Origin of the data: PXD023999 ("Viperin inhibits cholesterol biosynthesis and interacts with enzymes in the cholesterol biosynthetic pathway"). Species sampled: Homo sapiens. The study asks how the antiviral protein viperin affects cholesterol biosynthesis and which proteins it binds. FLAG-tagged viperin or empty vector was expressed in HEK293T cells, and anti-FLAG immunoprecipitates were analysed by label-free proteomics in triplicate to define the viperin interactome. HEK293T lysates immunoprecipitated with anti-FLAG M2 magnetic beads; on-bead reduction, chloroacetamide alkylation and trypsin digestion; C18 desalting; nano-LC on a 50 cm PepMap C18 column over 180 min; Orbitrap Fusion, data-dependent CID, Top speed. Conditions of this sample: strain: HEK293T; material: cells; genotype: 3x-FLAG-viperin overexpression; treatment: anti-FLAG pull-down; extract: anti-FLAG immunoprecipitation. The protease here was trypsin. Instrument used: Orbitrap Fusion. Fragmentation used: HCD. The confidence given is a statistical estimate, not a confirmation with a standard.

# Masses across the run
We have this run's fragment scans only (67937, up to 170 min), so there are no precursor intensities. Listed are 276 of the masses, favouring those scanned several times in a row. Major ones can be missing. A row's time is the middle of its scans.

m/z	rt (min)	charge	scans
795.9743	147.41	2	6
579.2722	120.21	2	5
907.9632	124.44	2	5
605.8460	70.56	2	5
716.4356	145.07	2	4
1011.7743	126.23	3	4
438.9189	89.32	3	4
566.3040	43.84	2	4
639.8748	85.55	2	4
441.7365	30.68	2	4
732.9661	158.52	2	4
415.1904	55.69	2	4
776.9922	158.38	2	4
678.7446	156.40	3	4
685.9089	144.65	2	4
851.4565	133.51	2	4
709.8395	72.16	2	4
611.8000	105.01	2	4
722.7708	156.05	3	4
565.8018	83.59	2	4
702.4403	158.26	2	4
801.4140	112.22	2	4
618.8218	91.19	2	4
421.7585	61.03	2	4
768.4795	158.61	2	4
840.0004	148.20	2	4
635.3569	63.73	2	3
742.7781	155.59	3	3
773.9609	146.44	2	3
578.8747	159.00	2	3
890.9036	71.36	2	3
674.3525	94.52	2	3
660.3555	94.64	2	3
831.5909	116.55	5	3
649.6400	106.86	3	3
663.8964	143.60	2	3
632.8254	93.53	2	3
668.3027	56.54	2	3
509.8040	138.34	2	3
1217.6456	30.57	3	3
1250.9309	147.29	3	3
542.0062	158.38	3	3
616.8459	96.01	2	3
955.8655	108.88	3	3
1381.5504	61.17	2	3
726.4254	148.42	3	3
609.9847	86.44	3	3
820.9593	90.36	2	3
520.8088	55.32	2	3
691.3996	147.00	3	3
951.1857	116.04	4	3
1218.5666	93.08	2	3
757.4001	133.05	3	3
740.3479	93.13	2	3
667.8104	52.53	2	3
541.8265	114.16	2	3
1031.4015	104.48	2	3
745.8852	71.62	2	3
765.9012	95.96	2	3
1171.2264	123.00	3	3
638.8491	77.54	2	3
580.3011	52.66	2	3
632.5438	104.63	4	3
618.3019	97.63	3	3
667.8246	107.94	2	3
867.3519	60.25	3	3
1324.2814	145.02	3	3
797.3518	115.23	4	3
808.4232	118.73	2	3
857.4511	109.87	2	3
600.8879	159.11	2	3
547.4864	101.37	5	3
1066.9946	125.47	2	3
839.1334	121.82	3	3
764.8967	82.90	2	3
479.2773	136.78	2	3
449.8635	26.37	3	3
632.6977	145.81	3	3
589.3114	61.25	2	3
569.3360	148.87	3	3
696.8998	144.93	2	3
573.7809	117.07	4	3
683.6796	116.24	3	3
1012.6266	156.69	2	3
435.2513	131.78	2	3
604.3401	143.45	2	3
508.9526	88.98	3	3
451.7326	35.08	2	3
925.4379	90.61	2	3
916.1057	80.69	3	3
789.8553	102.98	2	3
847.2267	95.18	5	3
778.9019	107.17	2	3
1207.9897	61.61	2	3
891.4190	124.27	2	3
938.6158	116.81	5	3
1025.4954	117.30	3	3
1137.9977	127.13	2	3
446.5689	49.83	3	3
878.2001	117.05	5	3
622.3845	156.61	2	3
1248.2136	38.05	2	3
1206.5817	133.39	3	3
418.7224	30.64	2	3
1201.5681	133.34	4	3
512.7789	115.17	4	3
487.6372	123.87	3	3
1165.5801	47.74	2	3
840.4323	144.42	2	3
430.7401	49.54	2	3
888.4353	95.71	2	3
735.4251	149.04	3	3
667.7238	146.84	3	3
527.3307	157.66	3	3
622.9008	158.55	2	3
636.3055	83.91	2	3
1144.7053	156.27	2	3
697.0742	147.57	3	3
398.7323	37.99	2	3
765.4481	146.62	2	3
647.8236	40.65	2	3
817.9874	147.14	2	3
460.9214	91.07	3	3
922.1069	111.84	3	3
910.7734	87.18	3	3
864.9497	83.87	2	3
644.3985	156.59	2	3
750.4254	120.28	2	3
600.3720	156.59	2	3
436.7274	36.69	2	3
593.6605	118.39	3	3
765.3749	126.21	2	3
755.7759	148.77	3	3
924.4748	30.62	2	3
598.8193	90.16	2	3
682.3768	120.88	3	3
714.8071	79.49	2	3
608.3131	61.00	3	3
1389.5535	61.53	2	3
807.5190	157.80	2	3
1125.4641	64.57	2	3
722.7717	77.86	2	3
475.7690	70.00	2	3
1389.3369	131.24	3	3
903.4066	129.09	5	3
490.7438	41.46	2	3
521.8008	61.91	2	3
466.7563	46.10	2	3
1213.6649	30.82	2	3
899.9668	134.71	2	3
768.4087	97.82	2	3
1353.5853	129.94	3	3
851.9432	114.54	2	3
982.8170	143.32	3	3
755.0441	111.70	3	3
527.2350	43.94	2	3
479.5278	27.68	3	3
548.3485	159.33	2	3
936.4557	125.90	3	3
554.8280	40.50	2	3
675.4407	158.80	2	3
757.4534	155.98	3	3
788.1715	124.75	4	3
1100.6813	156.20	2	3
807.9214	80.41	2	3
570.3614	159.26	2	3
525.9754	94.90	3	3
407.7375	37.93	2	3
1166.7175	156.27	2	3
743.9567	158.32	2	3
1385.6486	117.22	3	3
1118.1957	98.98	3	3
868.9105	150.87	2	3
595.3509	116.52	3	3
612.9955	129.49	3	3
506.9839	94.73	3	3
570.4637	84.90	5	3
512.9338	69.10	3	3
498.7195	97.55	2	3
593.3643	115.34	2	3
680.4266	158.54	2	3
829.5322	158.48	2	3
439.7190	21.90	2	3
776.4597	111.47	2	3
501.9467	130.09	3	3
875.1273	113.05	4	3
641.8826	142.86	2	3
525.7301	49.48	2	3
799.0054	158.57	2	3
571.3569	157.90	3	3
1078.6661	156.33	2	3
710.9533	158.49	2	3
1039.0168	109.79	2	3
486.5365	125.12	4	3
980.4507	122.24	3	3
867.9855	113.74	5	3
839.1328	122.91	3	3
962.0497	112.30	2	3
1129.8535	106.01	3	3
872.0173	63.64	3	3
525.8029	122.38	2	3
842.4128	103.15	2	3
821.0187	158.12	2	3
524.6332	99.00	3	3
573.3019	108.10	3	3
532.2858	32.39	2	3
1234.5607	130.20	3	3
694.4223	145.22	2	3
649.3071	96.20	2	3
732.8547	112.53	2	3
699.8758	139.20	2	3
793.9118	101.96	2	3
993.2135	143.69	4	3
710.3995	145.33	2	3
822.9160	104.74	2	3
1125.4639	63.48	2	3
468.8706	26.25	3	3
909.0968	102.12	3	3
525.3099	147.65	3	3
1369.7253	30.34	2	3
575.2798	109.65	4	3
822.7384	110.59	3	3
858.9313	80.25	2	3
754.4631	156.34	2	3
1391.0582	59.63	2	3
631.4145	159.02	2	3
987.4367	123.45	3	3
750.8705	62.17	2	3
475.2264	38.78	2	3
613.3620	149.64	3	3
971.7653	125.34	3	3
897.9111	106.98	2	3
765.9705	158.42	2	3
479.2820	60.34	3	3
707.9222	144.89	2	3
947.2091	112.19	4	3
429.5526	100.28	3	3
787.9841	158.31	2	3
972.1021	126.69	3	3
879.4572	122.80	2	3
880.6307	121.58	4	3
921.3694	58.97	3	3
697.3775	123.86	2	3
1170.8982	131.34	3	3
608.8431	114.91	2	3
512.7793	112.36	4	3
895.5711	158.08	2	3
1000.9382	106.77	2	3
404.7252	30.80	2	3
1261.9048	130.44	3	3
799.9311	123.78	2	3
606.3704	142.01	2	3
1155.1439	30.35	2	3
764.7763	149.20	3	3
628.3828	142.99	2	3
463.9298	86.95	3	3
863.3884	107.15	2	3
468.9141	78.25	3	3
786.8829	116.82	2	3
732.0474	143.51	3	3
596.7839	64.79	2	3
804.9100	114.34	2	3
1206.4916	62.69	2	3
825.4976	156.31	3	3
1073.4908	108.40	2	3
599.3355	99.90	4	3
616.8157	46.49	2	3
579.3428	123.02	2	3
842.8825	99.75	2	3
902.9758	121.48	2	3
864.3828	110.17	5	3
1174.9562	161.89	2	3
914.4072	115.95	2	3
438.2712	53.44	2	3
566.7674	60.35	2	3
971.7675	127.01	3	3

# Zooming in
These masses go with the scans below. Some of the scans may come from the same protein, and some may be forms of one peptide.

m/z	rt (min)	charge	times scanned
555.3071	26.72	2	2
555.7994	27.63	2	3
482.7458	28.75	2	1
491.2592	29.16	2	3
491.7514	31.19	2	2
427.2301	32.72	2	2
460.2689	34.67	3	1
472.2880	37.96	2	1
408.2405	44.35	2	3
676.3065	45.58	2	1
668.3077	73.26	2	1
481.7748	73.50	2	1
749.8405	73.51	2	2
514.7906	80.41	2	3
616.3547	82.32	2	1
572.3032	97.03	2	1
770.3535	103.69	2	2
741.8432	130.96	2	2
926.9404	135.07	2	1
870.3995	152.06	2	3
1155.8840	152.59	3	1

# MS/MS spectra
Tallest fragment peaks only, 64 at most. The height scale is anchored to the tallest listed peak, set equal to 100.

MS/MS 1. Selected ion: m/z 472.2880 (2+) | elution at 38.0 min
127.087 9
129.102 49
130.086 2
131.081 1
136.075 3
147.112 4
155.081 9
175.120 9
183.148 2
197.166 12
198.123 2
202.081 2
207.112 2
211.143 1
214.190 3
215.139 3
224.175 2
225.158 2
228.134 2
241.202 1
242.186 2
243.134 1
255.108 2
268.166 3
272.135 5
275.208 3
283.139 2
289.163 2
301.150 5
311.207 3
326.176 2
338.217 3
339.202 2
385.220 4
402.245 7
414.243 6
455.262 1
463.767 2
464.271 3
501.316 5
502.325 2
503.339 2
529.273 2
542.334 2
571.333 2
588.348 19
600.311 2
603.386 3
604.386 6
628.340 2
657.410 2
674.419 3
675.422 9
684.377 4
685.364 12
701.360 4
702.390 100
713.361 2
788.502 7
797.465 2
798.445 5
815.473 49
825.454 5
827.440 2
Hits:
* KINSVINR, secure
Source protein: S-adenosylmethionine-dependent nucleotide dehydratase RSAD2 (RSAD2, Q8WXG1)
Annotated peaks: {"y6": 702.390, "y7": 815.473, "y5": 588.348, "y6-NH3": 685.364, "y1": 175.120, "y3": 402.245, "y4": 501.316, "y7-NH3": 798.445, "y2-NH3": 272.135, "internal-NSV": 301.150, "y3-NH3": 385.220, "y6-H2O": 684.377, "a2": 214.190, "b3-H2O": 338.217, "b2": 242.186, "b3-NH3": 339.202, "b2-H2O": 224.175, "internal-IN": 228.134, "y2": 289.163, "y7-H2O": 797.465, "b2-NH3": 225.158, "b5": 542.334, "internal-NSV-H2O": 283.139, "internal-NS": 202.081}

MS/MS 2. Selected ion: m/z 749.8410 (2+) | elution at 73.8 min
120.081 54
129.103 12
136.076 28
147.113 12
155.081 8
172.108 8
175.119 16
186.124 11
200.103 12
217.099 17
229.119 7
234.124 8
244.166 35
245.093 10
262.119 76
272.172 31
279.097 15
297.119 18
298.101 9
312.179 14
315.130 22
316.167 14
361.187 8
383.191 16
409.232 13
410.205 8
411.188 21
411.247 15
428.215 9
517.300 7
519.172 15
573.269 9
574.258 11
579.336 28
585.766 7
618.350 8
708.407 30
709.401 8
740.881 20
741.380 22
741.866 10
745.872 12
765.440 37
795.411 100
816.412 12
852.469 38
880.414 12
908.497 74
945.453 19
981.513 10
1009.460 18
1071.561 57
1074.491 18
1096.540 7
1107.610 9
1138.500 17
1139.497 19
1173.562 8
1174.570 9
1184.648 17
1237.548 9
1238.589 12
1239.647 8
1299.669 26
Hits:
* FNVEEDM[Oxidation]TEQIK, secure
Source protein: S-adenosylmethionine-dependent nucleotide dehydratase RSAD2 (RSAD2, Q8WXG1)
Annotated peaks: {"b2": 262.119, "imm F": 120.081, "y8-CH4SO": 945.453, "y9+i": 1139.497, "y9-CH4SO": 1074.491, "y8": 1009.460, "y9": 1138.500, "y6²⁺": 383.191, "y7-CH4SO": 816.412, "y1-H2O": 129.103, "y7": 880.414, "y1": 147.113, "b2-NH3": 245.093, "y10-CH4SO+i": 1174.570, "y10": 1237.548, "y10-CH4SO": 1173.562, "a2": 234.124, "b3": 361.187, "y5": 618.350, "y4": 517.300}

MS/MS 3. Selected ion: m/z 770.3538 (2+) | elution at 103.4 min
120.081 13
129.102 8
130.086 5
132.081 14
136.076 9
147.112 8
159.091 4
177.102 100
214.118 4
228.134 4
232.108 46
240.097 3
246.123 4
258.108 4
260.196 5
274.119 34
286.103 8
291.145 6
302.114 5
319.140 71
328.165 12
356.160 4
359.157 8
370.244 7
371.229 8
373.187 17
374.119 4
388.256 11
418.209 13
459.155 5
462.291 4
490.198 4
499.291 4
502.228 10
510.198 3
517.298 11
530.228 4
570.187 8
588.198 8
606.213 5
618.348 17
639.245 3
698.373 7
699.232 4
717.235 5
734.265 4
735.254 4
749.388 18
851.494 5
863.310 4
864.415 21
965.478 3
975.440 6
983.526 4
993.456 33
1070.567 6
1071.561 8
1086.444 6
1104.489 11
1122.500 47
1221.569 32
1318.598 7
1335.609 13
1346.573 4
Against scan 2, this peptide measures about 41.03 Da heavier. Recurring here: scan 2's y1, y4 and y5.
Hits:
* [Carbamidomethyl]-FNVEEDMTEQIK, favoured
Source protein: S-adenosylmethionine-dependent nucleotide dehydratase RSAD2 (RSAD2, Q8WXG1), if the peptide is right
Annotated peaks: {"a1": 177.102, "b2": 319.140, "y9": 1122.500, "y8": 993.456, "y10": 1221.569, "y7": 864.415, "y6": 749.388, "y5": 618.348, "b3": 418.209, "imm F": 120.081, "y11": 1335.609, "y3": 388.256, "y9-H2O": 1104.489, "y4": 517.298, "y1-H2O": 129.102, "y3-NH3": 371.229, "internal-TEQ": 359.157, "y1": 147.112, "y3-H2O": 370.244, "a2": 291.145, "y8-H2O": 975.440, "y1-NH3": 130.086, "b2-NH3": 302.114, "y2": 260.196, "internal-EQ": 258.108, "internal-EED": 374.119, "b4-NH3": 530.228, "internal-MTEQ": 490.198, "internal-NV": 214.118, "y4-H2O": 499.291, "internal-EQ-H2O": 240.097}

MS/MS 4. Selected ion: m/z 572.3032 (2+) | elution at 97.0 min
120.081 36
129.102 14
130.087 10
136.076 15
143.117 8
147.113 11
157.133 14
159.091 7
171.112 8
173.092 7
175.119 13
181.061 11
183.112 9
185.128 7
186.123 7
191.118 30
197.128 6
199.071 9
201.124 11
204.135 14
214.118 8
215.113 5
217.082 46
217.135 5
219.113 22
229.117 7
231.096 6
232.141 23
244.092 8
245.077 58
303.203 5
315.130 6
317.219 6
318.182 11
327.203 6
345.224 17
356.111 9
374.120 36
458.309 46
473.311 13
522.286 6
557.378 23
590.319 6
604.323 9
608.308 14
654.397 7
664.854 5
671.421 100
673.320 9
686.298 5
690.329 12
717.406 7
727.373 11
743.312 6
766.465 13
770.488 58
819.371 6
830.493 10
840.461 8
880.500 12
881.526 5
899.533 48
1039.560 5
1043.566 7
Hits:
* DEEVNVLIGR, secure
Source protein: S-adenosylmethionine-dependent nucleotide dehydratase RSAD2 (RSAD2, Q8WXG1)
Annotated peaks: {"y6": 671.421, "b2": 245.077, "y7": 770.488, "y8": 899.533, "a2": 217.082, "y4": 458.309, "b3": 374.120, "y2": 232.141, "y5": 557.378, "y3": 345.224, "y1": 175.119, "internal-EV-CO": 201.124, "b3-H2O": 356.111, "internal-IG": 171.112, "internal-IG-CO": 143.117, "internal-VN": 214.118, "internal-VN-CO": 186.123, "y6-NH3": 654.397, "internal-EV": 229.117, "internal-NVL": 327.203, "b6": 686.298, "y2-NH3": 215.113, "y8-H2O": 881.526}

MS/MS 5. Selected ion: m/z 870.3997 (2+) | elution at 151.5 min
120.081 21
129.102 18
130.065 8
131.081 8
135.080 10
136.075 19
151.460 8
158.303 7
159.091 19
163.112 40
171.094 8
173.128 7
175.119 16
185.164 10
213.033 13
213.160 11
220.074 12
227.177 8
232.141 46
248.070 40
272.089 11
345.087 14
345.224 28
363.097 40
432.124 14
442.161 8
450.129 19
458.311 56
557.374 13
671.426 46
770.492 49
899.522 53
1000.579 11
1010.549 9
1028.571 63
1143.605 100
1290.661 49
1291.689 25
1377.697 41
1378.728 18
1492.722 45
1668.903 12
Relative to scan 4, this peptide measures about 596.19 Da heavier. The peaks in common include that scan's y1, y2, y3, y4, y5, y6, y7 and y8.
Hits:
* SC[Carbamidomethyl]DSFDEEVNVLIGR, secure
Source protein: S-adenosylmethionine-dependent nucleotide dehydratase RSAD2 (RSAD2, Q8WXG1)
Annotated peaks: {"y10": 1143.605, "y9": 1028.571, "y4": 458.311, "y8": 899.522, "y11": 1290.661, "y7": 770.492, "y2": 232.141, "y6": 671.426, "y13": 1492.722, "y12": 1377.697, "b2": 248.070, "b3": 363.097, "y3": 345.224, "imm F": 120.081, "b4": 450.129, "y1": 175.119, "b3-H2O": 345.087, "b4-H2O": 432.124, "y5": 557.374, "a2": 220.074, "internal-VL": 213.160, "internal-VL-CO": 185.164, "y9-H2O": 1010.549, "internal-LI": 227.177}

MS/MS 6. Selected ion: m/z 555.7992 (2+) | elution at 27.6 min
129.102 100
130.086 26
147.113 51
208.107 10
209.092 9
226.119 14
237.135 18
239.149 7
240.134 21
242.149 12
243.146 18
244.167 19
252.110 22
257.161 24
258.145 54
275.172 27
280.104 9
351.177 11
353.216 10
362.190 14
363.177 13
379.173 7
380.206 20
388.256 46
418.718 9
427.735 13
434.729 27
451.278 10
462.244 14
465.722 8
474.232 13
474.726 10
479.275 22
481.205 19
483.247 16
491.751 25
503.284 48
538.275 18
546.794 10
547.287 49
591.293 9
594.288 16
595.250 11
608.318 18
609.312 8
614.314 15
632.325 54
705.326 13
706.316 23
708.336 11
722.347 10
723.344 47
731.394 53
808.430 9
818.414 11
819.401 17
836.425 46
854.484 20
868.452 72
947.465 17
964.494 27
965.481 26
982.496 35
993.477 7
Hits:
* KNHVEN[Deamidated]LQK, secure
Source protein: S-adenosylmethionine-dependent nucleotide dehydratase RSAD2 (RSAD2, Q8WXG1)
Annotated peaks: {"y1-H2O": 129.102, "y7": 868.452, "y5": 632.325, "y2-NH3": 258.145, "y6": 731.394, "y1": 147.113, "parent-NH3²⁺": 547.287, "y4": 503.284, "b6": 723.344, "b7": 836.425, "y3": 388.256, "y8": 982.496, "y2": 275.172, "y7²⁺": 434.729, "b8": 964.494, "y8-NH3": 965.481, "y1-NH3": 130.086, "y8²⁺": 491.751, "y2-H2O": 257.161, "b6-NH3": 706.316, "internal-NH": 252.110, "b4": 479.275, "b3": 380.206, "internal-HVEN[Deamidated]": 481.205, "b5": 608.318, "internal-HV": 237.135, "b2": 243.146, "b8-NH3": 947.465, "b7-NH3": 819.401, "y5-H2O": 614.314, "b2-NH3": 226.119, "b3-H2O": 362.190, "b4-NH3": 462.244, "b8-NH3²⁺": 474.232, "b6-H2O": 705.326, "b3-NH3": 363.177, "internal-LQ": 242.149, "b7-H2O": 818.414, "internal-NHV": 351.177, "a4": 451.278, "parent-H2O²⁺": 546.794, "b7²⁺": 418.718, "a7": 808.430, "b5-NH3": 591.293}

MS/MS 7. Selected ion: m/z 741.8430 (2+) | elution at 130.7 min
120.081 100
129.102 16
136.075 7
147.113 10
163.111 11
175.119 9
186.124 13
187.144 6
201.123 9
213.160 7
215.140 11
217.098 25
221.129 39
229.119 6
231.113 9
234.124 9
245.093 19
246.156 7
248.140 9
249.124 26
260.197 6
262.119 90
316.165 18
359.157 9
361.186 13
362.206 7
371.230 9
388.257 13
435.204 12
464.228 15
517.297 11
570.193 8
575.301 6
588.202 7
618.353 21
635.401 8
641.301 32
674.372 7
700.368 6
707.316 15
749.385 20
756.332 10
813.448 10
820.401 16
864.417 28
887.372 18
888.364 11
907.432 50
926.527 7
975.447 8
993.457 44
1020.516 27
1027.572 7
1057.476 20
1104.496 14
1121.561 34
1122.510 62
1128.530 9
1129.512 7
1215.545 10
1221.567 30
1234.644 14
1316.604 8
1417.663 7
Against scan 2, the neutral mass is about 16.00 Da lighter. The peaks in common include that scan's b2, b3, y1, y4 and y5. Shifted by that mass: that scan's y7 to 864.417, y8 to 993.457, y9 to 1122.510, y10 to 1221.567.
Hits:
* FNVEEDMTEQIK, secure
Source protein: S-adenosylmethionine-dependent nucleotide dehydratase RSAD2 (RSAD2, Q8WXG1)
Annotated peaks: {"imm F": 120.081, "b2": 262.119, "y9": 1122.510, "y8": 993.457, "y10": 1221.567, "y7": 864.417, "y5": 618.353, "y6": 749.385, "b2-NH3": 245.093, "y1-H2O": 129.102, "y9-H2O": 1104.496, "y3": 388.257, "b3": 361.186, "y4": 517.297, "y1": 147.113, "internal-VE-CO": 201.123, "internal-TEQ": 359.157, "y3-NH3": 371.230, "a2": 234.124, "y8-H2O": 975.447, "internal-VE": 229.119, "y2": 260.197}

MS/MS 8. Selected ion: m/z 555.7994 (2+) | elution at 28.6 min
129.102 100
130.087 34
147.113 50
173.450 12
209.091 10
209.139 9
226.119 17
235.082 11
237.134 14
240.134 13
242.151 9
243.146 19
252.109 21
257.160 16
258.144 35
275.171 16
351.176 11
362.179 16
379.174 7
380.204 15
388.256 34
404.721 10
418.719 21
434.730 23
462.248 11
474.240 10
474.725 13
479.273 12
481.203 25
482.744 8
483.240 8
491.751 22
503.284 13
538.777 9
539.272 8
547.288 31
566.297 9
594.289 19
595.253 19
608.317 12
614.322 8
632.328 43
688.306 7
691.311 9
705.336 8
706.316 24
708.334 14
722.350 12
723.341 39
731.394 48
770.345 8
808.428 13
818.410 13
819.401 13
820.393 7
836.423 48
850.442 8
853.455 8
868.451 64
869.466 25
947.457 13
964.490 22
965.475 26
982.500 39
Same precursor as scan 6. The peaks in common include that scan's y3, y4, y5, y6, y7, y7²⁺, y8 and y8²⁺.
Hits:
* KNHVEN[Deamidated]LQK, secure
Source protein: S-adenosylmethionine-dependent nucleotide dehydratase RSAD2 (RSAD2, Q8WXG1)
Annotated peaks: {"y1-H2O": 129.102, "y7": 868.451, "y1": 147.113, "y6": 731.394, "b7": 836.423, "y5": 632.328, "b6": 723.341, "y8": 982.500, "y2-NH3": 258.144, "y1-NH3": 130.087, "y3": 388.256, "parent-NH3²⁺": 547.288, "y8-NH3": 965.475, "internal-HVEN[Deamidated]": 481.203, "b6-NH3": 706.316, "y7²⁺": 434.730, "b8": 964.490, "y8²⁺": 491.751, "b7²⁺": 418.719, "internal-NH": 252.109, "b2": 243.146, "b2-NH3": 226.119, "y2": 275.171, "b6²⁺": 362.179, "y2-H2O": 257.160, "b3": 380.204, "internal-HV": 237.134, "b7-NH3": 819.401, "a7": 808.428, "b8-NH3": 947.457, "b7-H2O": 818.410, "y4": 503.284, "b4": 479.273, "b5": 608.317, "internal-NHV": 351.176, "b4-NH3": 462.248, "b8-NH3²⁺": 474.240, "internal-LQ": 242.151, "internal-HV-CO": 209.139, "y8-NH3²⁺": 483.240, "b6-H2O": 705.336, "b8²⁺": 482.744, "y5-H2O": 614.322, "y7-H2O": 850.442}

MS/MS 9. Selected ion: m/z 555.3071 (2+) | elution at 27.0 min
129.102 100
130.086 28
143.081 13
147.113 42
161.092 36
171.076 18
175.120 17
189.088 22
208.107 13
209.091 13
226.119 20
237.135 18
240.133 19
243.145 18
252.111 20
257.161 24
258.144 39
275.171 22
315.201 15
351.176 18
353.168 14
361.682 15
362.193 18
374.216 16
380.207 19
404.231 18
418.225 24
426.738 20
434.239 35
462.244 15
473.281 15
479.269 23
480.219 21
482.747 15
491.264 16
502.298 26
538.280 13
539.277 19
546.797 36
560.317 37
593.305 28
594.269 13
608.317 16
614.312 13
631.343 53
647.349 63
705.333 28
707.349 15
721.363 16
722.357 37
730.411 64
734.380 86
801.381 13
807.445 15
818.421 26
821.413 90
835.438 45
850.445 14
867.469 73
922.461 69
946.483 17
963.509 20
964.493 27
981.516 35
Against scan 6, this peptide measures about 0.98 Da lighter. The peaks in common include that scan's b2, b3, b4, b5, y1 and y2. Moved by the same mass, divided by the ion's charge: that scan's b6 to 722.357, b7 to 835.438, b7²⁺ to 418.225, b8 to 963.509, y4 to 502.298.
Hits:
* KNHVENLQK, secure
Source protein: S-adenosylmethionine-dependent nucleotide dehydratase RSAD2 (RSAD2, Q8WXG1)
Annotated peaks: {"y1-H2O": 129.102, "y7": 867.469, "y6": 730.411, "y5": 631.343, "b7": 835.438, "y1": 147.113, "y2-NH3": 258.144, "b6": 722.357, "parent-NH3²⁺": 546.797, "y7²⁺": 434.239, "y8": 981.516, "y1-NH3": 130.086, "b6-NH3": 705.333, "y8-NH3": 964.493, "y4": 502.298, "b7-NH3": 818.421, "b7²⁺": 418.225, "y2-H2O": 257.161, "b4": 479.269, "y2": 275.171, "internal-NHVE": 480.219, "b8": 963.509, "internal-NH": 252.111, "b2-NH3": 226.119, "b3": 380.207, "b3-H2O": 362.193, "internal-NHV": 351.176, "internal-HV": 237.135, "b2": 243.145, "b8-NH3": 946.483, "b5": 608.317, "y8²⁺": 491.264, "b6²⁺": 361.682, "y8-NH3²⁺": 482.747, "a7": 807.445, "b4-NH3": 462.244, "b6-NH3²⁺": 353.168, "y7-NH3": 850.445, "y5-NH3": 614.312}

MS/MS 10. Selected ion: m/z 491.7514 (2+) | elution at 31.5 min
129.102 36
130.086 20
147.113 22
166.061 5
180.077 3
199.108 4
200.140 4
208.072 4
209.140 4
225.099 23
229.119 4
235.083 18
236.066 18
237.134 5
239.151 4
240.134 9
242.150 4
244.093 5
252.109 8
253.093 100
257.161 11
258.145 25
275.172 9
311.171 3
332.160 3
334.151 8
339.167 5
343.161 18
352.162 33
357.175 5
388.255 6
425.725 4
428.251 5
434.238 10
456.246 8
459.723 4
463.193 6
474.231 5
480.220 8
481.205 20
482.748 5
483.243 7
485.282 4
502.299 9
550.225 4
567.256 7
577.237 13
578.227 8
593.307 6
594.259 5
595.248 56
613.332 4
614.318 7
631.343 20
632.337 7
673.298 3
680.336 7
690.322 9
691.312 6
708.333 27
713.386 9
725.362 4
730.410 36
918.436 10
Relative to scan 6, this peptide measures about 128.10 Da lighter. The peaks in common include scan 6's y1, y2 and y3. Shifted by that mass: that scan's b6 to 595.248 (b5 here), b7 to 708.333 (b6 here).
Hits:
* N[Deamidated]HVENLQK, secure
Source protein: S-adenosylmethionine-dependent nucleotide dehydratase RSAD2 (RSAD2, Q8WXG1)
Annotated peaks: {"b2": 253.093, "b5": 595.248, "y6": 730.410, "y1-H2O": 129.102, "b3": 352.162, "b6": 708.333, "y2-NH3": 258.145, "a2": 225.099, "y1": 147.113, "b4": 481.205, "y1-NH3": 130.086, "y5": 631.343, "b2-H2O": 235.083, "internal-VEN": 343.161, "b2-NH3": 236.066, "b5-H2O": 577.237, "y2-H2O": 257.161, "y7²⁺": 434.238, "y6-NH3": 713.386, "y2": 275.172, "y4": 502.299, "b6-H2O": 690.322, "internal-HVEN": 480.220, "b3-H2O": 334.151, "b5-NH3": 578.227, "internal-VENL": 456.246, "a5": 567.256, "y5-NH3": 614.318, "a6": 680.336, "parent-NH3²⁺": 483.243, "b4-H2O": 463.193, "b6-NH3": 691.312, "y3": 388.255, "internal-ENL-H2O": 339.167, "internal-ENL": 357.175, "internal-EN": 244.093, "parent-H2O²⁺": 482.748, "internal-HV": 237.134, "internal-HV-CO": 209.140, "y5-H2O": 613.332, "internal-VE": 229.119, "y7-NH3²⁺": 425.725, "internal-LQ": 242.150}

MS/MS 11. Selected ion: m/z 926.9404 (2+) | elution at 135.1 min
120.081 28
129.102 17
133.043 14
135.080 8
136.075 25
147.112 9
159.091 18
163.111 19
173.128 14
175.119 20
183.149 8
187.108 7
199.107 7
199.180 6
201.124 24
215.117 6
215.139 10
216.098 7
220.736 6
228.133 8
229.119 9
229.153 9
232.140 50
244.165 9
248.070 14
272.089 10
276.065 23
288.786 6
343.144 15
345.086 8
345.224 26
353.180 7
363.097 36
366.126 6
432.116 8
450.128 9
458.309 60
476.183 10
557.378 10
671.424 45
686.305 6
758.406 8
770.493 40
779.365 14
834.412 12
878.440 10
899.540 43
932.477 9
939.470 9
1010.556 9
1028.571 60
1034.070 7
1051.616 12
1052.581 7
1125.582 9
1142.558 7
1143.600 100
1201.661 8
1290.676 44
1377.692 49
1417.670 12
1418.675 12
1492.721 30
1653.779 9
Relative to scan 5, this peptide measures about 113.08 Da heavier. Shared peaks include that scan's y6, y7, y8, y9, y10, y11, y12 and y13. Moved by the same mass: that scan's b3 to 476.183 (b4 here).
Hits:
* ISC[Carbamidomethyl]DSFDEEVNVLIGR, secure
Source protein: S-adenosylmethionine-dependent nucleotide dehydratase RSAD2 (RSAD2, Q8WXG1)
Annotated peaks: {"y10": 1143.600, "y9": 1028.571, "y4": 458.309, "y2": 232.140, "y12": 1377.692, "y6": 671.424, "y11": 1290.676, "y8": 899.540, "y7": 770.493, "internal-SC[Carbamidomethyl]D": 363.097, "y13": 1492.721, "imm F": 120.081, "y3": 345.224, "b2": 201.124, "internal-C[Carbamidomethyl]D": 276.065, "y1": 175.119, "b3-H2O": 343.144, "internal-SC[Carbamidomethyl]": 248.070, "a2": 173.128, "imm C(cam)": 133.043, "y5": 557.378, "b4": 476.183, "internal-EV": 229.119, "y9-H2O": 1010.556, "y10-H2O": 1125.582, "internal-SC[Carbamidomethyl]DS": 450.128, "internal-SC[Carbamidomethyl]D-H2O": 345.086, "y2-NH3": 215.117}

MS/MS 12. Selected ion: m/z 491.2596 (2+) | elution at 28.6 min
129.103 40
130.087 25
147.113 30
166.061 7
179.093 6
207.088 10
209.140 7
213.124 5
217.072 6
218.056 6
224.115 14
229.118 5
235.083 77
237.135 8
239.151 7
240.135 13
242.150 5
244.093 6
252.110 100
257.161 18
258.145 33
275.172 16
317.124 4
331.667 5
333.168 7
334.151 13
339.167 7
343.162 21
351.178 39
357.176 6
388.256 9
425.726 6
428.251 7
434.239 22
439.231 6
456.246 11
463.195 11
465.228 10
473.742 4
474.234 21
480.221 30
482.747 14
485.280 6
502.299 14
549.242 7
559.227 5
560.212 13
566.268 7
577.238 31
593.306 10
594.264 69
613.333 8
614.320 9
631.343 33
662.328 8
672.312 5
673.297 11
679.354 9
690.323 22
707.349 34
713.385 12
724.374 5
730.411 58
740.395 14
Compared with scan 10, this peptide measures about 0.98 Da lighter. Recurring here: scan 10's y1, y2, y3, y4, y5, y6 and y7²⁺. Shifted by that mass: scan 10's b2 to 252.110, b3 to 351.178, b4 to 480.221, b5 to 594.264, b6 to 707.349.
Hits:
* NHVENLQK, secure
Source protein: S-adenosylmethionine-dependent nucleotide dehydratase RSAD2 (RSAD2, Q8WXG1)
Annotated peaks: {"b2": 252.110, "b2-NH3": 235.083, "b5": 594.264, "y6": 730.411, "y1-H2O": 129.103, "b3": 351.178, "b6": 707.349, "y2-NH3": 258.145, "y5": 631.343, "b5-NH3": 577.238, "y1": 147.113, "b4": 480.221, "y1-NH3": 130.087, "y7²⁺": 434.239, "b6-NH3": 690.323, "internal-VEN": 343.162, "y2-H2O": 257.161, "y2": 275.172, "a2": 224.115, "y4": 502.299, "parent-NH3²⁺": 482.747, "b3-NH3": 334.151, "y6-NH3": 713.385, "b4-NH3": 463.195, "internal-VENL": 456.246, "a6": 679.354, "y3": 388.256, "y5-NH3": 614.320, "internal-HV": 237.135, "y5-H2O": 613.333, "a5": 566.268, "internal-HV-CO": 209.140, "b3-H2O": 333.168, "internal-ENL-H2O": 339.167, "y7-NH3²⁺": 425.726, "internal-ENL": 357.176, "internal-EN": 244.093, "internal-LQ": 242.150, "internal-VE": 229.118}

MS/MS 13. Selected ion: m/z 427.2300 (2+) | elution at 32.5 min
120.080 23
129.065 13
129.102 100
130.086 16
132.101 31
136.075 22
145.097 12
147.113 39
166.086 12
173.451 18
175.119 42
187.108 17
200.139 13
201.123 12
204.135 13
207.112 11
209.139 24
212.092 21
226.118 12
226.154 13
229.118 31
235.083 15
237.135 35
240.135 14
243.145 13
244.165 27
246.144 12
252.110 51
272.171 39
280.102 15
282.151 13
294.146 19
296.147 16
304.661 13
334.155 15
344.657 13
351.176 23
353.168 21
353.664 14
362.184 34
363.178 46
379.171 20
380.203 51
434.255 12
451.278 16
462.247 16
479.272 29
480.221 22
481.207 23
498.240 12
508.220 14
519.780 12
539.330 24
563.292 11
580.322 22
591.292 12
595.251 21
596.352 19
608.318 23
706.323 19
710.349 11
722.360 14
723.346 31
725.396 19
Against scan 9, the neutral mass is about 256.15 Da lighter. The peaks in common include scan 9's b2, b3, b4, b5 and b6. Shifted by that mass, divided by the ion's charge: that scan's y4 to 246.144 (y2 here), y8²⁺ to 363.178 (y6²⁺ here).
Hits:
* KNHVENL, secure
Source protein: S-adenosylmethionine-dependent nucleotide dehydratase RSAD2 (RSAD2, Q8WXG1)
Annotated peaks: {"b3": 380.203, "y6²⁺": 363.178, "y2-NH3": 229.118, "y1": 132.101, "b4": 479.272, "internal-NHV": 351.176, "b5": 608.318, "a5": 580.322, "internal-NHVE": 480.221, "b6-NH3²⁺": 353.168, "b4-NH3": 462.247, "a4": 451.278, "b5-NH3²⁺": 296.147, "b6": 722.360, "b5²⁺": 304.661, "b2": 243.145, "b2-NH3": 226.118, "y2": 246.144, "b5-NH3": 591.292}

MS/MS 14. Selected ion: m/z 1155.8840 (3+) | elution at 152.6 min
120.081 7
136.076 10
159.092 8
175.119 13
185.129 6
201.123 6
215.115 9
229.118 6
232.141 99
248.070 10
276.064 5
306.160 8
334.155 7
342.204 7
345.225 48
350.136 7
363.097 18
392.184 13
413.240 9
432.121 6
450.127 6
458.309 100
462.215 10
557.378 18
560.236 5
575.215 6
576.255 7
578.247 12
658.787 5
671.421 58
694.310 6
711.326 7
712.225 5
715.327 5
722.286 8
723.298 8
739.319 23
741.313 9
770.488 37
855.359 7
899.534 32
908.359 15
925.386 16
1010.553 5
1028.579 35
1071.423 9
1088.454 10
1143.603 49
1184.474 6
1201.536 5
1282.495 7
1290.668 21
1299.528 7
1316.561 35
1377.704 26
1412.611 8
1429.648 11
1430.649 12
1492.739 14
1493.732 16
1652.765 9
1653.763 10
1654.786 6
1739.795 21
Against scan 11, this peptide measures about 1612.76 Da heavier. The peaks in common include scan 11's y6, y7, y8, y9, y10, y11, y12 and y13.
Hits:
* WFQNYGEYLDILAISC[Carbamidomethyl]DSFDEEVNVLIGR, secure
Source protein: S-adenosylmethionine-dependent nucleotide dehydratase RSAD2 (RSAD2, Q8WXG1)
Annotated peaks: {"y4": 458.309, "y2": 232.141, "y6": 671.421, "y10": 1143.603, "y3": 345.225, "y7": 770.488, "y9": 1028.579, "b10": 1316.561, "y8": 899.534, "y12": 1377.704, "b5": 739.319, "y11": 1290.668, "y15": 1739.795, "internal-SC[Carbamidomethyl]D": 363.097, "y5": 557.378, "y13+i": 1493.732, "b7": 925.386, "b7-NH3": 908.359, "y13": 1492.739, "y1": 175.119, "internal-YLD": 392.184, "b11+i": 1430.649, "b11": 1429.648, "y14+i": 1653.763, "internal-SC[Carbamidomethyl]": 248.070, "b8": 1088.454, "imm Y": 136.076, "b3": 462.215, "b8-NH3": 1071.423, "y14": 1652.765, "internal-DILA": 413.240, "y2-NH3": 215.115, "imm W": 159.092, "a2": 306.160, "b11-NH3": 1412.611, "imm F": 120.081, "b10-NH3": 1299.528, "internal-YGE": 350.136, "b4": 576.255, "internal-LDI": 342.204, "b2": 334.155, "a5": 711.326, "internal-IS": 201.123, "internal-LD": 229.118, "internal-SC[Carbamidomethyl]DS": 450.127, "internal-LA": 185.129, "internal-C[Carbamidomethyl]D": 276.064, "b9": 1201.536}

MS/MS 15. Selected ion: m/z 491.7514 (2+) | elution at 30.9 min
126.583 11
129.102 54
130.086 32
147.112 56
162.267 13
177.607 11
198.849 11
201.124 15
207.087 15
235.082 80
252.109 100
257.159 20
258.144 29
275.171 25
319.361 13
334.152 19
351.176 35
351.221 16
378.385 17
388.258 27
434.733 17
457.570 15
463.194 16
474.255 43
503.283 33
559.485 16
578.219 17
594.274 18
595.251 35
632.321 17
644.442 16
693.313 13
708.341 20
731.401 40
Same precursor as scan 10. A modification may sit on another residue here, which would move the fragments between the two sites. Recurring here: that scan's b5, b6, y1, y2 and y3.
Hits:
* NHVEN[Deamidated]LQK, secure
Source protein: S-adenosylmethionine-dependent nucleotide dehydratase RSAD2 (RSAD2, Q8WXG1)
Annotated peaks: {"b2": 252.109, "b2-NH3": 235.082, "y1": 147.112, "y1-H2O": 129.102, "y6": 731.401, "b3": 351.176, "b5": 595.251, "y4": 503.283, "y1-NH3": 130.086, "y2-NH3": 258.144, "y3": 388.258, "y2": 275.171, "b6": 708.341, "y2-H2O": 257.159, "b3-NH3": 334.152, "y7²⁺": 434.733, "b5-NH3": 578.219, "y5": 632.321, "b4-NH3": 463.194}

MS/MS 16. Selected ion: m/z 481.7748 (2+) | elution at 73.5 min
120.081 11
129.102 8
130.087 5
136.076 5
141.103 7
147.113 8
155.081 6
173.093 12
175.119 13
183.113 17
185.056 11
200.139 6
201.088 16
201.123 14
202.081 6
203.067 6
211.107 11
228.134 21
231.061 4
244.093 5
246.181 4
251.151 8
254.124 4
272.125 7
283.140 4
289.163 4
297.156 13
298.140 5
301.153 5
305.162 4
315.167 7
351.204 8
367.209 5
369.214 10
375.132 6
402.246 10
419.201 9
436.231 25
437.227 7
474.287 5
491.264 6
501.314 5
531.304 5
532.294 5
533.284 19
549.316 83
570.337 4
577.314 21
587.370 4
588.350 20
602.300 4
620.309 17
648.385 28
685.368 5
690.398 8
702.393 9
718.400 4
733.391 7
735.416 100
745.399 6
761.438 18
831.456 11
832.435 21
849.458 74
Hits:
* INSVINRF, secure
Source protein: S-adenosylmethionine-dependent nucleotide dehydratase RSAD2 (RSAD2, Q8WXG1)
Annotated peaks: {"y6": 735.416, "y4": 549.316, "y7": 849.458, "y5": 648.385, "y3": 436.231, "b2": 228.134, "y7-NH3": 832.435, "b3-H2O": 297.156, "b2-NH3": 211.107, "y7-H2O": 831.456, "imm F": 120.081, "y3-NH3": 419.201, "b3": 315.167, "a2": 200.139, "internal-NS": 202.081, "internal-NSV": 301.153, "y4-NH3": 532.294, "y4-H2O": 531.304, "b3-NH3": 298.140, "y2-NH3": 305.162, "internal-NSV-H2O": 283.140}

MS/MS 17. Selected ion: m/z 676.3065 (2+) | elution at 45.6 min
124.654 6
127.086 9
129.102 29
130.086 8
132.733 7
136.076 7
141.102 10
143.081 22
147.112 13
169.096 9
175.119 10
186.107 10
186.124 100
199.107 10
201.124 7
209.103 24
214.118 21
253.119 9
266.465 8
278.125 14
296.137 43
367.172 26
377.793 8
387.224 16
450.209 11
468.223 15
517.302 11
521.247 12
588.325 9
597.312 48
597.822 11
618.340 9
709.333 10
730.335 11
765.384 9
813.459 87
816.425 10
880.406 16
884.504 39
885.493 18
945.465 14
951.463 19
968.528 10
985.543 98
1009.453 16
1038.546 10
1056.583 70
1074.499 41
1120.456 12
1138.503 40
Compared with scan 2, the neutral mass is about 147.07 Da lighter. Shared peaks include that scan's y1, y4, y5, y7, y8 and y9. Shifted by that mass: scan 2's b3 to 214.118 (b2 here).
Hits:
* NVEEDM[Oxidation]TEQIK, secure
Source protein: S-adenosylmethionine-dependent nucleotide dehydratase RSAD2 (RSAD2, Q8WXG1)
Annotated peaks: {"a2": 186.124, "y9-CH4SO": 1074.499, "y9": 1138.503, "y1-H2O": 129.102, "b2": 214.118, "y7": 880.406, "y8": 1009.453, "y1": 147.112, "y4": 517.302, "y5": 618.340, "y6": 765.384, "y1-NH3": 130.086}

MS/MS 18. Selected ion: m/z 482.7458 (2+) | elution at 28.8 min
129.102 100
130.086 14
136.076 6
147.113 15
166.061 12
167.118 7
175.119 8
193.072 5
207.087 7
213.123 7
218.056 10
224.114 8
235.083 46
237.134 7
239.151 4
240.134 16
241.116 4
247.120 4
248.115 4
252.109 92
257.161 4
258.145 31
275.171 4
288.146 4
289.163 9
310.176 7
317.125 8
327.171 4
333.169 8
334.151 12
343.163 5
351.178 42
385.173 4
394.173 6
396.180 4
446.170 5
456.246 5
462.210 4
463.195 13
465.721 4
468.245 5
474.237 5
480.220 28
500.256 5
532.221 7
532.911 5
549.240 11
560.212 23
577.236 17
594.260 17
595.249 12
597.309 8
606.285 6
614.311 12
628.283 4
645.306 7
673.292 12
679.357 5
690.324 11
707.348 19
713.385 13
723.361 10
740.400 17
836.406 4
Against scan 12, this peptide measures about 17.03 Da lighter. The peaks in common include that scan's b2, b3, b4, y1 and y2. Shifted by that mass: that scan's b5 to 577.236, b6 to 690.324, y5 to 614.311, y6 to 713.385.
Hits:
* NHVEN[Ammonia-loss]LQK, uncertain
* NHVENLQ[Ammonia-loss]K, outside chance
Source protein: S-adenosylmethionine-dependent nucleotide dehydratase RSAD2 (RSAD2, Q8WXG1), if the peptide is right
Annotated peaks for the first candidate: {"y1-H2O": 129.102, "b2": 252.109, "b2-NH3": 235.083, "b3": 351.178, "y2-NH3": 258.145, "b4": 480.220, "b5-NH3": 560.212, "b5": 577.236, "y1": 147.113, "y1-NH3": 130.086, "y6": 713.385, "b4-NH3": 463.195, "b6-NH3": 673.292, "b3-NH3": 334.151, "y5": 614.311, "a5": 549.240, "b6": 690.324, "a2": 224.114, "b3-H2O": 333.169, "internal-HV": 237.134, "y4-NH3": 468.245, "parent-NH3²⁺": 474.237, "y2": 275.171, "y2-H2O": 257.161, "b4-H2O": 462.210}

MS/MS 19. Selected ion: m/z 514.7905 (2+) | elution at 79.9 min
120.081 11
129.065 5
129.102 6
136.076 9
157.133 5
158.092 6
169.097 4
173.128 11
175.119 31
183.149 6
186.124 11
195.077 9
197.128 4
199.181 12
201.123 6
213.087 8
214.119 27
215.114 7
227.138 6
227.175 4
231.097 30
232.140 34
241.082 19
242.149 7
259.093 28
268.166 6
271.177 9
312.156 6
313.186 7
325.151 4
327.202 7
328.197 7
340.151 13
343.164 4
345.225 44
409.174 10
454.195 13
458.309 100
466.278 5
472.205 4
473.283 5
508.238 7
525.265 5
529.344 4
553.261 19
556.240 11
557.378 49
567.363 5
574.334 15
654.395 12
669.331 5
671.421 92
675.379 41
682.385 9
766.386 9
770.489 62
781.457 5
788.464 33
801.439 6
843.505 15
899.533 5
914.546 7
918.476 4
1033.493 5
Against scan 4, this peptide measures about 115.03 Da lighter. Recurring here: that scan's y1, y2, y3, y4, y5, y6, y7 and y8. Shifted by that mass: that scan's b3 to 259.093 (b2 here).
Hits:
* EEVNVLIGR, secure
Source protein: S-adenosylmethionine-dependent nucleotide dehydratase RSAD2 (RSAD2, Q8WXG1)
Annotated peaks: {"y4": 458.309, "y6": 671.421, "y7": 770.489, "y5": 557.378, "y3": 345.225, "y2": 232.140, "y1": 175.119, "a2": 231.097, "b2": 259.093, "internal-VN": 214.119, "b5-H2O": 553.261, "b2-H2O": 241.082, "b3-H2O": 340.151, "b4-H2O": 454.195, "y6-NH3": 654.395, "internal-LI-CO": 199.181, "internal-VN-CO": 186.124, "internal-VNV": 313.186, "y3-NH3": 328.197, "y2-NH3": 215.114, "internal-NVL": 327.202, "y1-NH3": 158.092, "y8": 899.533, "internal-LI": 227.175, "b4": 472.205, "internal-EVN": 343.164, "internal-EVN-H2O": 325.151}

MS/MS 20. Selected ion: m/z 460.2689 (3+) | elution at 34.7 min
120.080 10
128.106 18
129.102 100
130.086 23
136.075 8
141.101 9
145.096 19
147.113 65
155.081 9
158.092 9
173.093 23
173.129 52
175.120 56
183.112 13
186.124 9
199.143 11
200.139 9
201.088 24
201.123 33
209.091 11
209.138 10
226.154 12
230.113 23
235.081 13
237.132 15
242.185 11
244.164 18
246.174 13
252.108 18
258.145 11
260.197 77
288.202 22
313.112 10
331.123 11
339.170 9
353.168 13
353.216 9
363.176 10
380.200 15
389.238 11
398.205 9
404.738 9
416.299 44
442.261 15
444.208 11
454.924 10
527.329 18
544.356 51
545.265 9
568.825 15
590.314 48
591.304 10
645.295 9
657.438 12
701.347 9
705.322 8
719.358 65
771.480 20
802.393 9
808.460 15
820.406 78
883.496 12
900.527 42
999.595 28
Relative to scan 9, the neutral mass is about 269.19 Da heavier. Shared peaks include that scan's b3. Shifted by that mass: scan 9's y1 to 416.299 (y3 here), y2 to 544.356 (y4 here), y4 to 771.480 (y6 here), y5 to 900.527 (y7 here), y6 to 999.595 (y8 here).
Hits:
* KNHVENLQKLR, secure
Source protein: S-adenosylmethionine-dependent nucleotide dehydratase RSAD2 (RSAD2, Q8WXG1)
Annotated peaks: {"y1": 175.120, "y4": 544.356, "b5-H2O": 590.314, "y3": 416.299, "y7": 900.527, "y8": 999.595, "y2": 288.202, "y6": 771.480, "y4-NH3": 527.329, "y7-NH3²⁺": 442.261, "y9²⁺": 568.825, "b3": 380.200, "b6-NH3²⁺": 353.168, "y7-NH3": 883.496, "y5": 657.438, "b3-NH3": 363.176, "y1-NH3": 158.092, "y3-NH3²⁺": 200.139, "b6-NH3": 705.322}

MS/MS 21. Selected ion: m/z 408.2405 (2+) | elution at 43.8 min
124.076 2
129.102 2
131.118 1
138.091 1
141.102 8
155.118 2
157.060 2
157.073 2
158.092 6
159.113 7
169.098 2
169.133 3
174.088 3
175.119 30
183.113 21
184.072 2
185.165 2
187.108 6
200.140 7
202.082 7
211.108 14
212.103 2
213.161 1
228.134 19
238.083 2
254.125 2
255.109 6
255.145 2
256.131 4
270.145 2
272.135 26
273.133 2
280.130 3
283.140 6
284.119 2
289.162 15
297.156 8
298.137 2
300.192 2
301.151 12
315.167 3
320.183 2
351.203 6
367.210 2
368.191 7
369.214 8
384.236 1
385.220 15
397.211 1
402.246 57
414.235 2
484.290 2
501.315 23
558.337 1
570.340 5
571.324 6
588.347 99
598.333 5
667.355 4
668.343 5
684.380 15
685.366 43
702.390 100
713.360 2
Against scan 1, this peptide measures about 128.10 Da lighter. Shared peaks include scan 1's y1, y2, y3, y4, y5 and y6. Shifted by that mass: scan 1's b5 to 414.235 (b4 here).
Hits:
* INSVINR, secure
Source protein: S-adenosylmethionine-dependent nucleotide dehydratase RSAD2 (RSAD2, Q8WXG1)
Annotated peaks: {"y6": 702.390, "y5": 588.347, "y3": 402.246, "y6-NH3": 685.366, "y1": 175.119, "y2-NH3": 272.135, "y4": 501.315, "b2": 228.134, "y2": 289.162, "y6-H2O": 684.380, "y3-NH3": 385.220, "b2-NH3": 211.108, "internal-NSV": 301.151, "b3-H2O": 297.156, "internal-SV-CO": 159.113, "internal-NS": 202.082, "a2": 200.140, "y5-NH3": 571.324, "internal-NSV-H2O": 283.140, "internal-SV": 187.108, "y1-NH3": 158.092, "y5-H2O": 570.340, "internal-NS-CO": 174.088, "b3": 315.167, "internal-VI-CO": 185.165, "b4": 414.235, "b3-NH3": 298.137, "internal-SVI": 300.192, "y4-NH3": 484.290, "internal-NS-H2O": 184.072, "internal-SV-H2O": 169.098, "b4-NH3": 397.211, "internal-VI": 213.161, "y3-H2O": 384.236}

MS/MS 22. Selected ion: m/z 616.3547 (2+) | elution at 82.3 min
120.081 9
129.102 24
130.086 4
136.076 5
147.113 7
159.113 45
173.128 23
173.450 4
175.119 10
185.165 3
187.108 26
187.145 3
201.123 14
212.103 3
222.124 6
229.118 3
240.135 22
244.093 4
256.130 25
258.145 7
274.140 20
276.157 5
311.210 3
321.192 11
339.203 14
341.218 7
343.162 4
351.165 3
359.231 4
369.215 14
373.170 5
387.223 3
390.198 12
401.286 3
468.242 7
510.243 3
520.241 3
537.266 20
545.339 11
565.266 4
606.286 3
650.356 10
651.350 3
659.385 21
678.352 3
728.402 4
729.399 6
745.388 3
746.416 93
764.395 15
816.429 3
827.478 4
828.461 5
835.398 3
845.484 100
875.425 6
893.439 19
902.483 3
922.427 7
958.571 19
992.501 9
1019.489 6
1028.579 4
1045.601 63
Hits:
* SVSIVSNGSLIR, secure
Source protein: S-adenosylmethionine-dependent nucleotide dehydratase RSAD2 (RSAD2, Q8WXG1)
Annotated peaks: {"y8": 845.484, "y7": 746.416, "y10": 1045.601, "a2": 159.113, "b2": 187.108, "b3-H2O": 256.130, "internal-SI-CO": 173.128, "internal-GSL-H2O": 240.135, "y6": 659.385, "b3": 274.140, "y9": 958.571, "b4-H2O": 369.215, "internal-SI": 201.123, "y5": 545.339, "y6-H2O²⁺": 321.192, "y1": 175.119, "internal-GSL": 258.145, "y8-NH3": 828.461, "y7-H2O": 728.402, "a4": 359.231, "y8-H2O": 827.478, "y10-NH3": 1028.579, "b4": 387.223, "y3": 401.286}

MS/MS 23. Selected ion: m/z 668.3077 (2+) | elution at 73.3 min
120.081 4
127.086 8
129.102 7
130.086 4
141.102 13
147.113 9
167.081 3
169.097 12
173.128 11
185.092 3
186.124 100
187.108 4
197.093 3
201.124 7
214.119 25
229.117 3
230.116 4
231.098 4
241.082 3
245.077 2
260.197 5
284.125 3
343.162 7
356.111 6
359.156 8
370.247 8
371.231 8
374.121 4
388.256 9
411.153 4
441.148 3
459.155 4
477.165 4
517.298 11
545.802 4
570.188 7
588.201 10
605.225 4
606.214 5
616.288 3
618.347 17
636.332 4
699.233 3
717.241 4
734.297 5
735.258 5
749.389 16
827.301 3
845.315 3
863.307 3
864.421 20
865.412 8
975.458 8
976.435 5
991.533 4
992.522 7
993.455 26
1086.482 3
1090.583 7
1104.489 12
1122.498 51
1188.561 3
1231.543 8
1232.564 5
Against scan 17, the neutral mass is about 16.00 Da lighter. Shared peaks include scan 17's b2, y1, y4 and y5. Shifted by that mass: scan 17's y6 to 749.389, y7 to 864.421, y8 to 993.455, y9 to 1122.498.
Hits:
* NVEEDMTEQIK, secure
Source protein: S-adenosylmethionine-dependent nucleotide dehydratase RSAD2 (RSAD2, Q8WXG1)
Annotated peaks: {"a2": 186.124, "y9": 1122.498, "y8": 993.455, "b2": 214.119, "y7": 864.421, "y5": 618.347, "y6": 749.389, "y9-H2O": 1104.489, "y4": 517.298, "y3": 388.256, "y1": 147.113, "y3-NH3": 371.231, "internal-TEQ": 359.156, "y3-H2O": 370.247, "b3": 343.162, "y1-H2O": 129.102, "internal-VE-CO": 201.124, "internal-EED-H2O": 356.111, "y8-NH3": 976.435, "y2": 260.197, "internal-EED": 374.121, "internal-EDMT": 477.165, "y1-NH3": 130.086, "internal-TE": 231.098, "internal-VE": 229.117, "b2-NH3": 197.093, "internal-ED": 245.077}

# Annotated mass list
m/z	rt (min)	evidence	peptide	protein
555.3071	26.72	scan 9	KNHVENLQK	RSAD2
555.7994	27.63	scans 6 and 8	KNHVEN[Deamidated]LQK	RSAD2
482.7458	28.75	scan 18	NHVEN[Ammonia-loss]LQK (uncertain)	RSAD2, if the peptide is right
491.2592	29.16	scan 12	NHVENLQK	RSAD2
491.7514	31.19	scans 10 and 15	N[Deamidated]HVENLQK	RSAD2
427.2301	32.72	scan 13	KNHVENL	RSAD2
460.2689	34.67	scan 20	KNHVENLQKLR	RSAD2
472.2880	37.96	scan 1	KINSVINR	RSAD2
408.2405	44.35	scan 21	INSVINR	RSAD2
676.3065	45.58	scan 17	NVEEDM[Oxidation]TEQIK	RSAD2
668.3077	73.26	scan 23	NVEEDMTEQIK	RSAD2
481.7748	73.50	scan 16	INSVINRF	RSAD2
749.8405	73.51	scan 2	FNVEEDM[Oxidation]TEQIK	RSAD2
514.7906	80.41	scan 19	EEVNVLIGR	RSAD2
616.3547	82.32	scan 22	SVSIVSNGSLIR	RSAD2
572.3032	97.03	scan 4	DEEVNVLIGR	RSAD2
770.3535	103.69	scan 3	[Carbamidomethyl]-FNVEEDMTEQIK (uncertain)	RSAD2, if the peptide is right
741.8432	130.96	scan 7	FNVEEDMTEQIK	RSAD2
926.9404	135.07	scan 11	ISC[Carbamidomethyl]DSFDEEVNVLIGR	RSAD2
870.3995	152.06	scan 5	SC[Carbamidomethyl]DSFDEEVNVLIGR	RSAD2
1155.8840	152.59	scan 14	WFQNYGEYLDILAISC[Carbamidomethyl]DSFDEEVNVLIGR	RSAD2

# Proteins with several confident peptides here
- Scans 1, 2, 4, 5, 6, 7, 8, 9, 10, 11, 12, 13, 14, 15, 16, 17, 19, 20, 21, 22 and 23: 15 peptides of S-adenosylmethionine-dependent nucleotide dehydratase RSAD2 (RSAD2, Q8WXG1). These scans cover residues 151-162, 165-193, 198-208 and 219-238 of its 361 residues. Scans 3 and 18 may belong here too.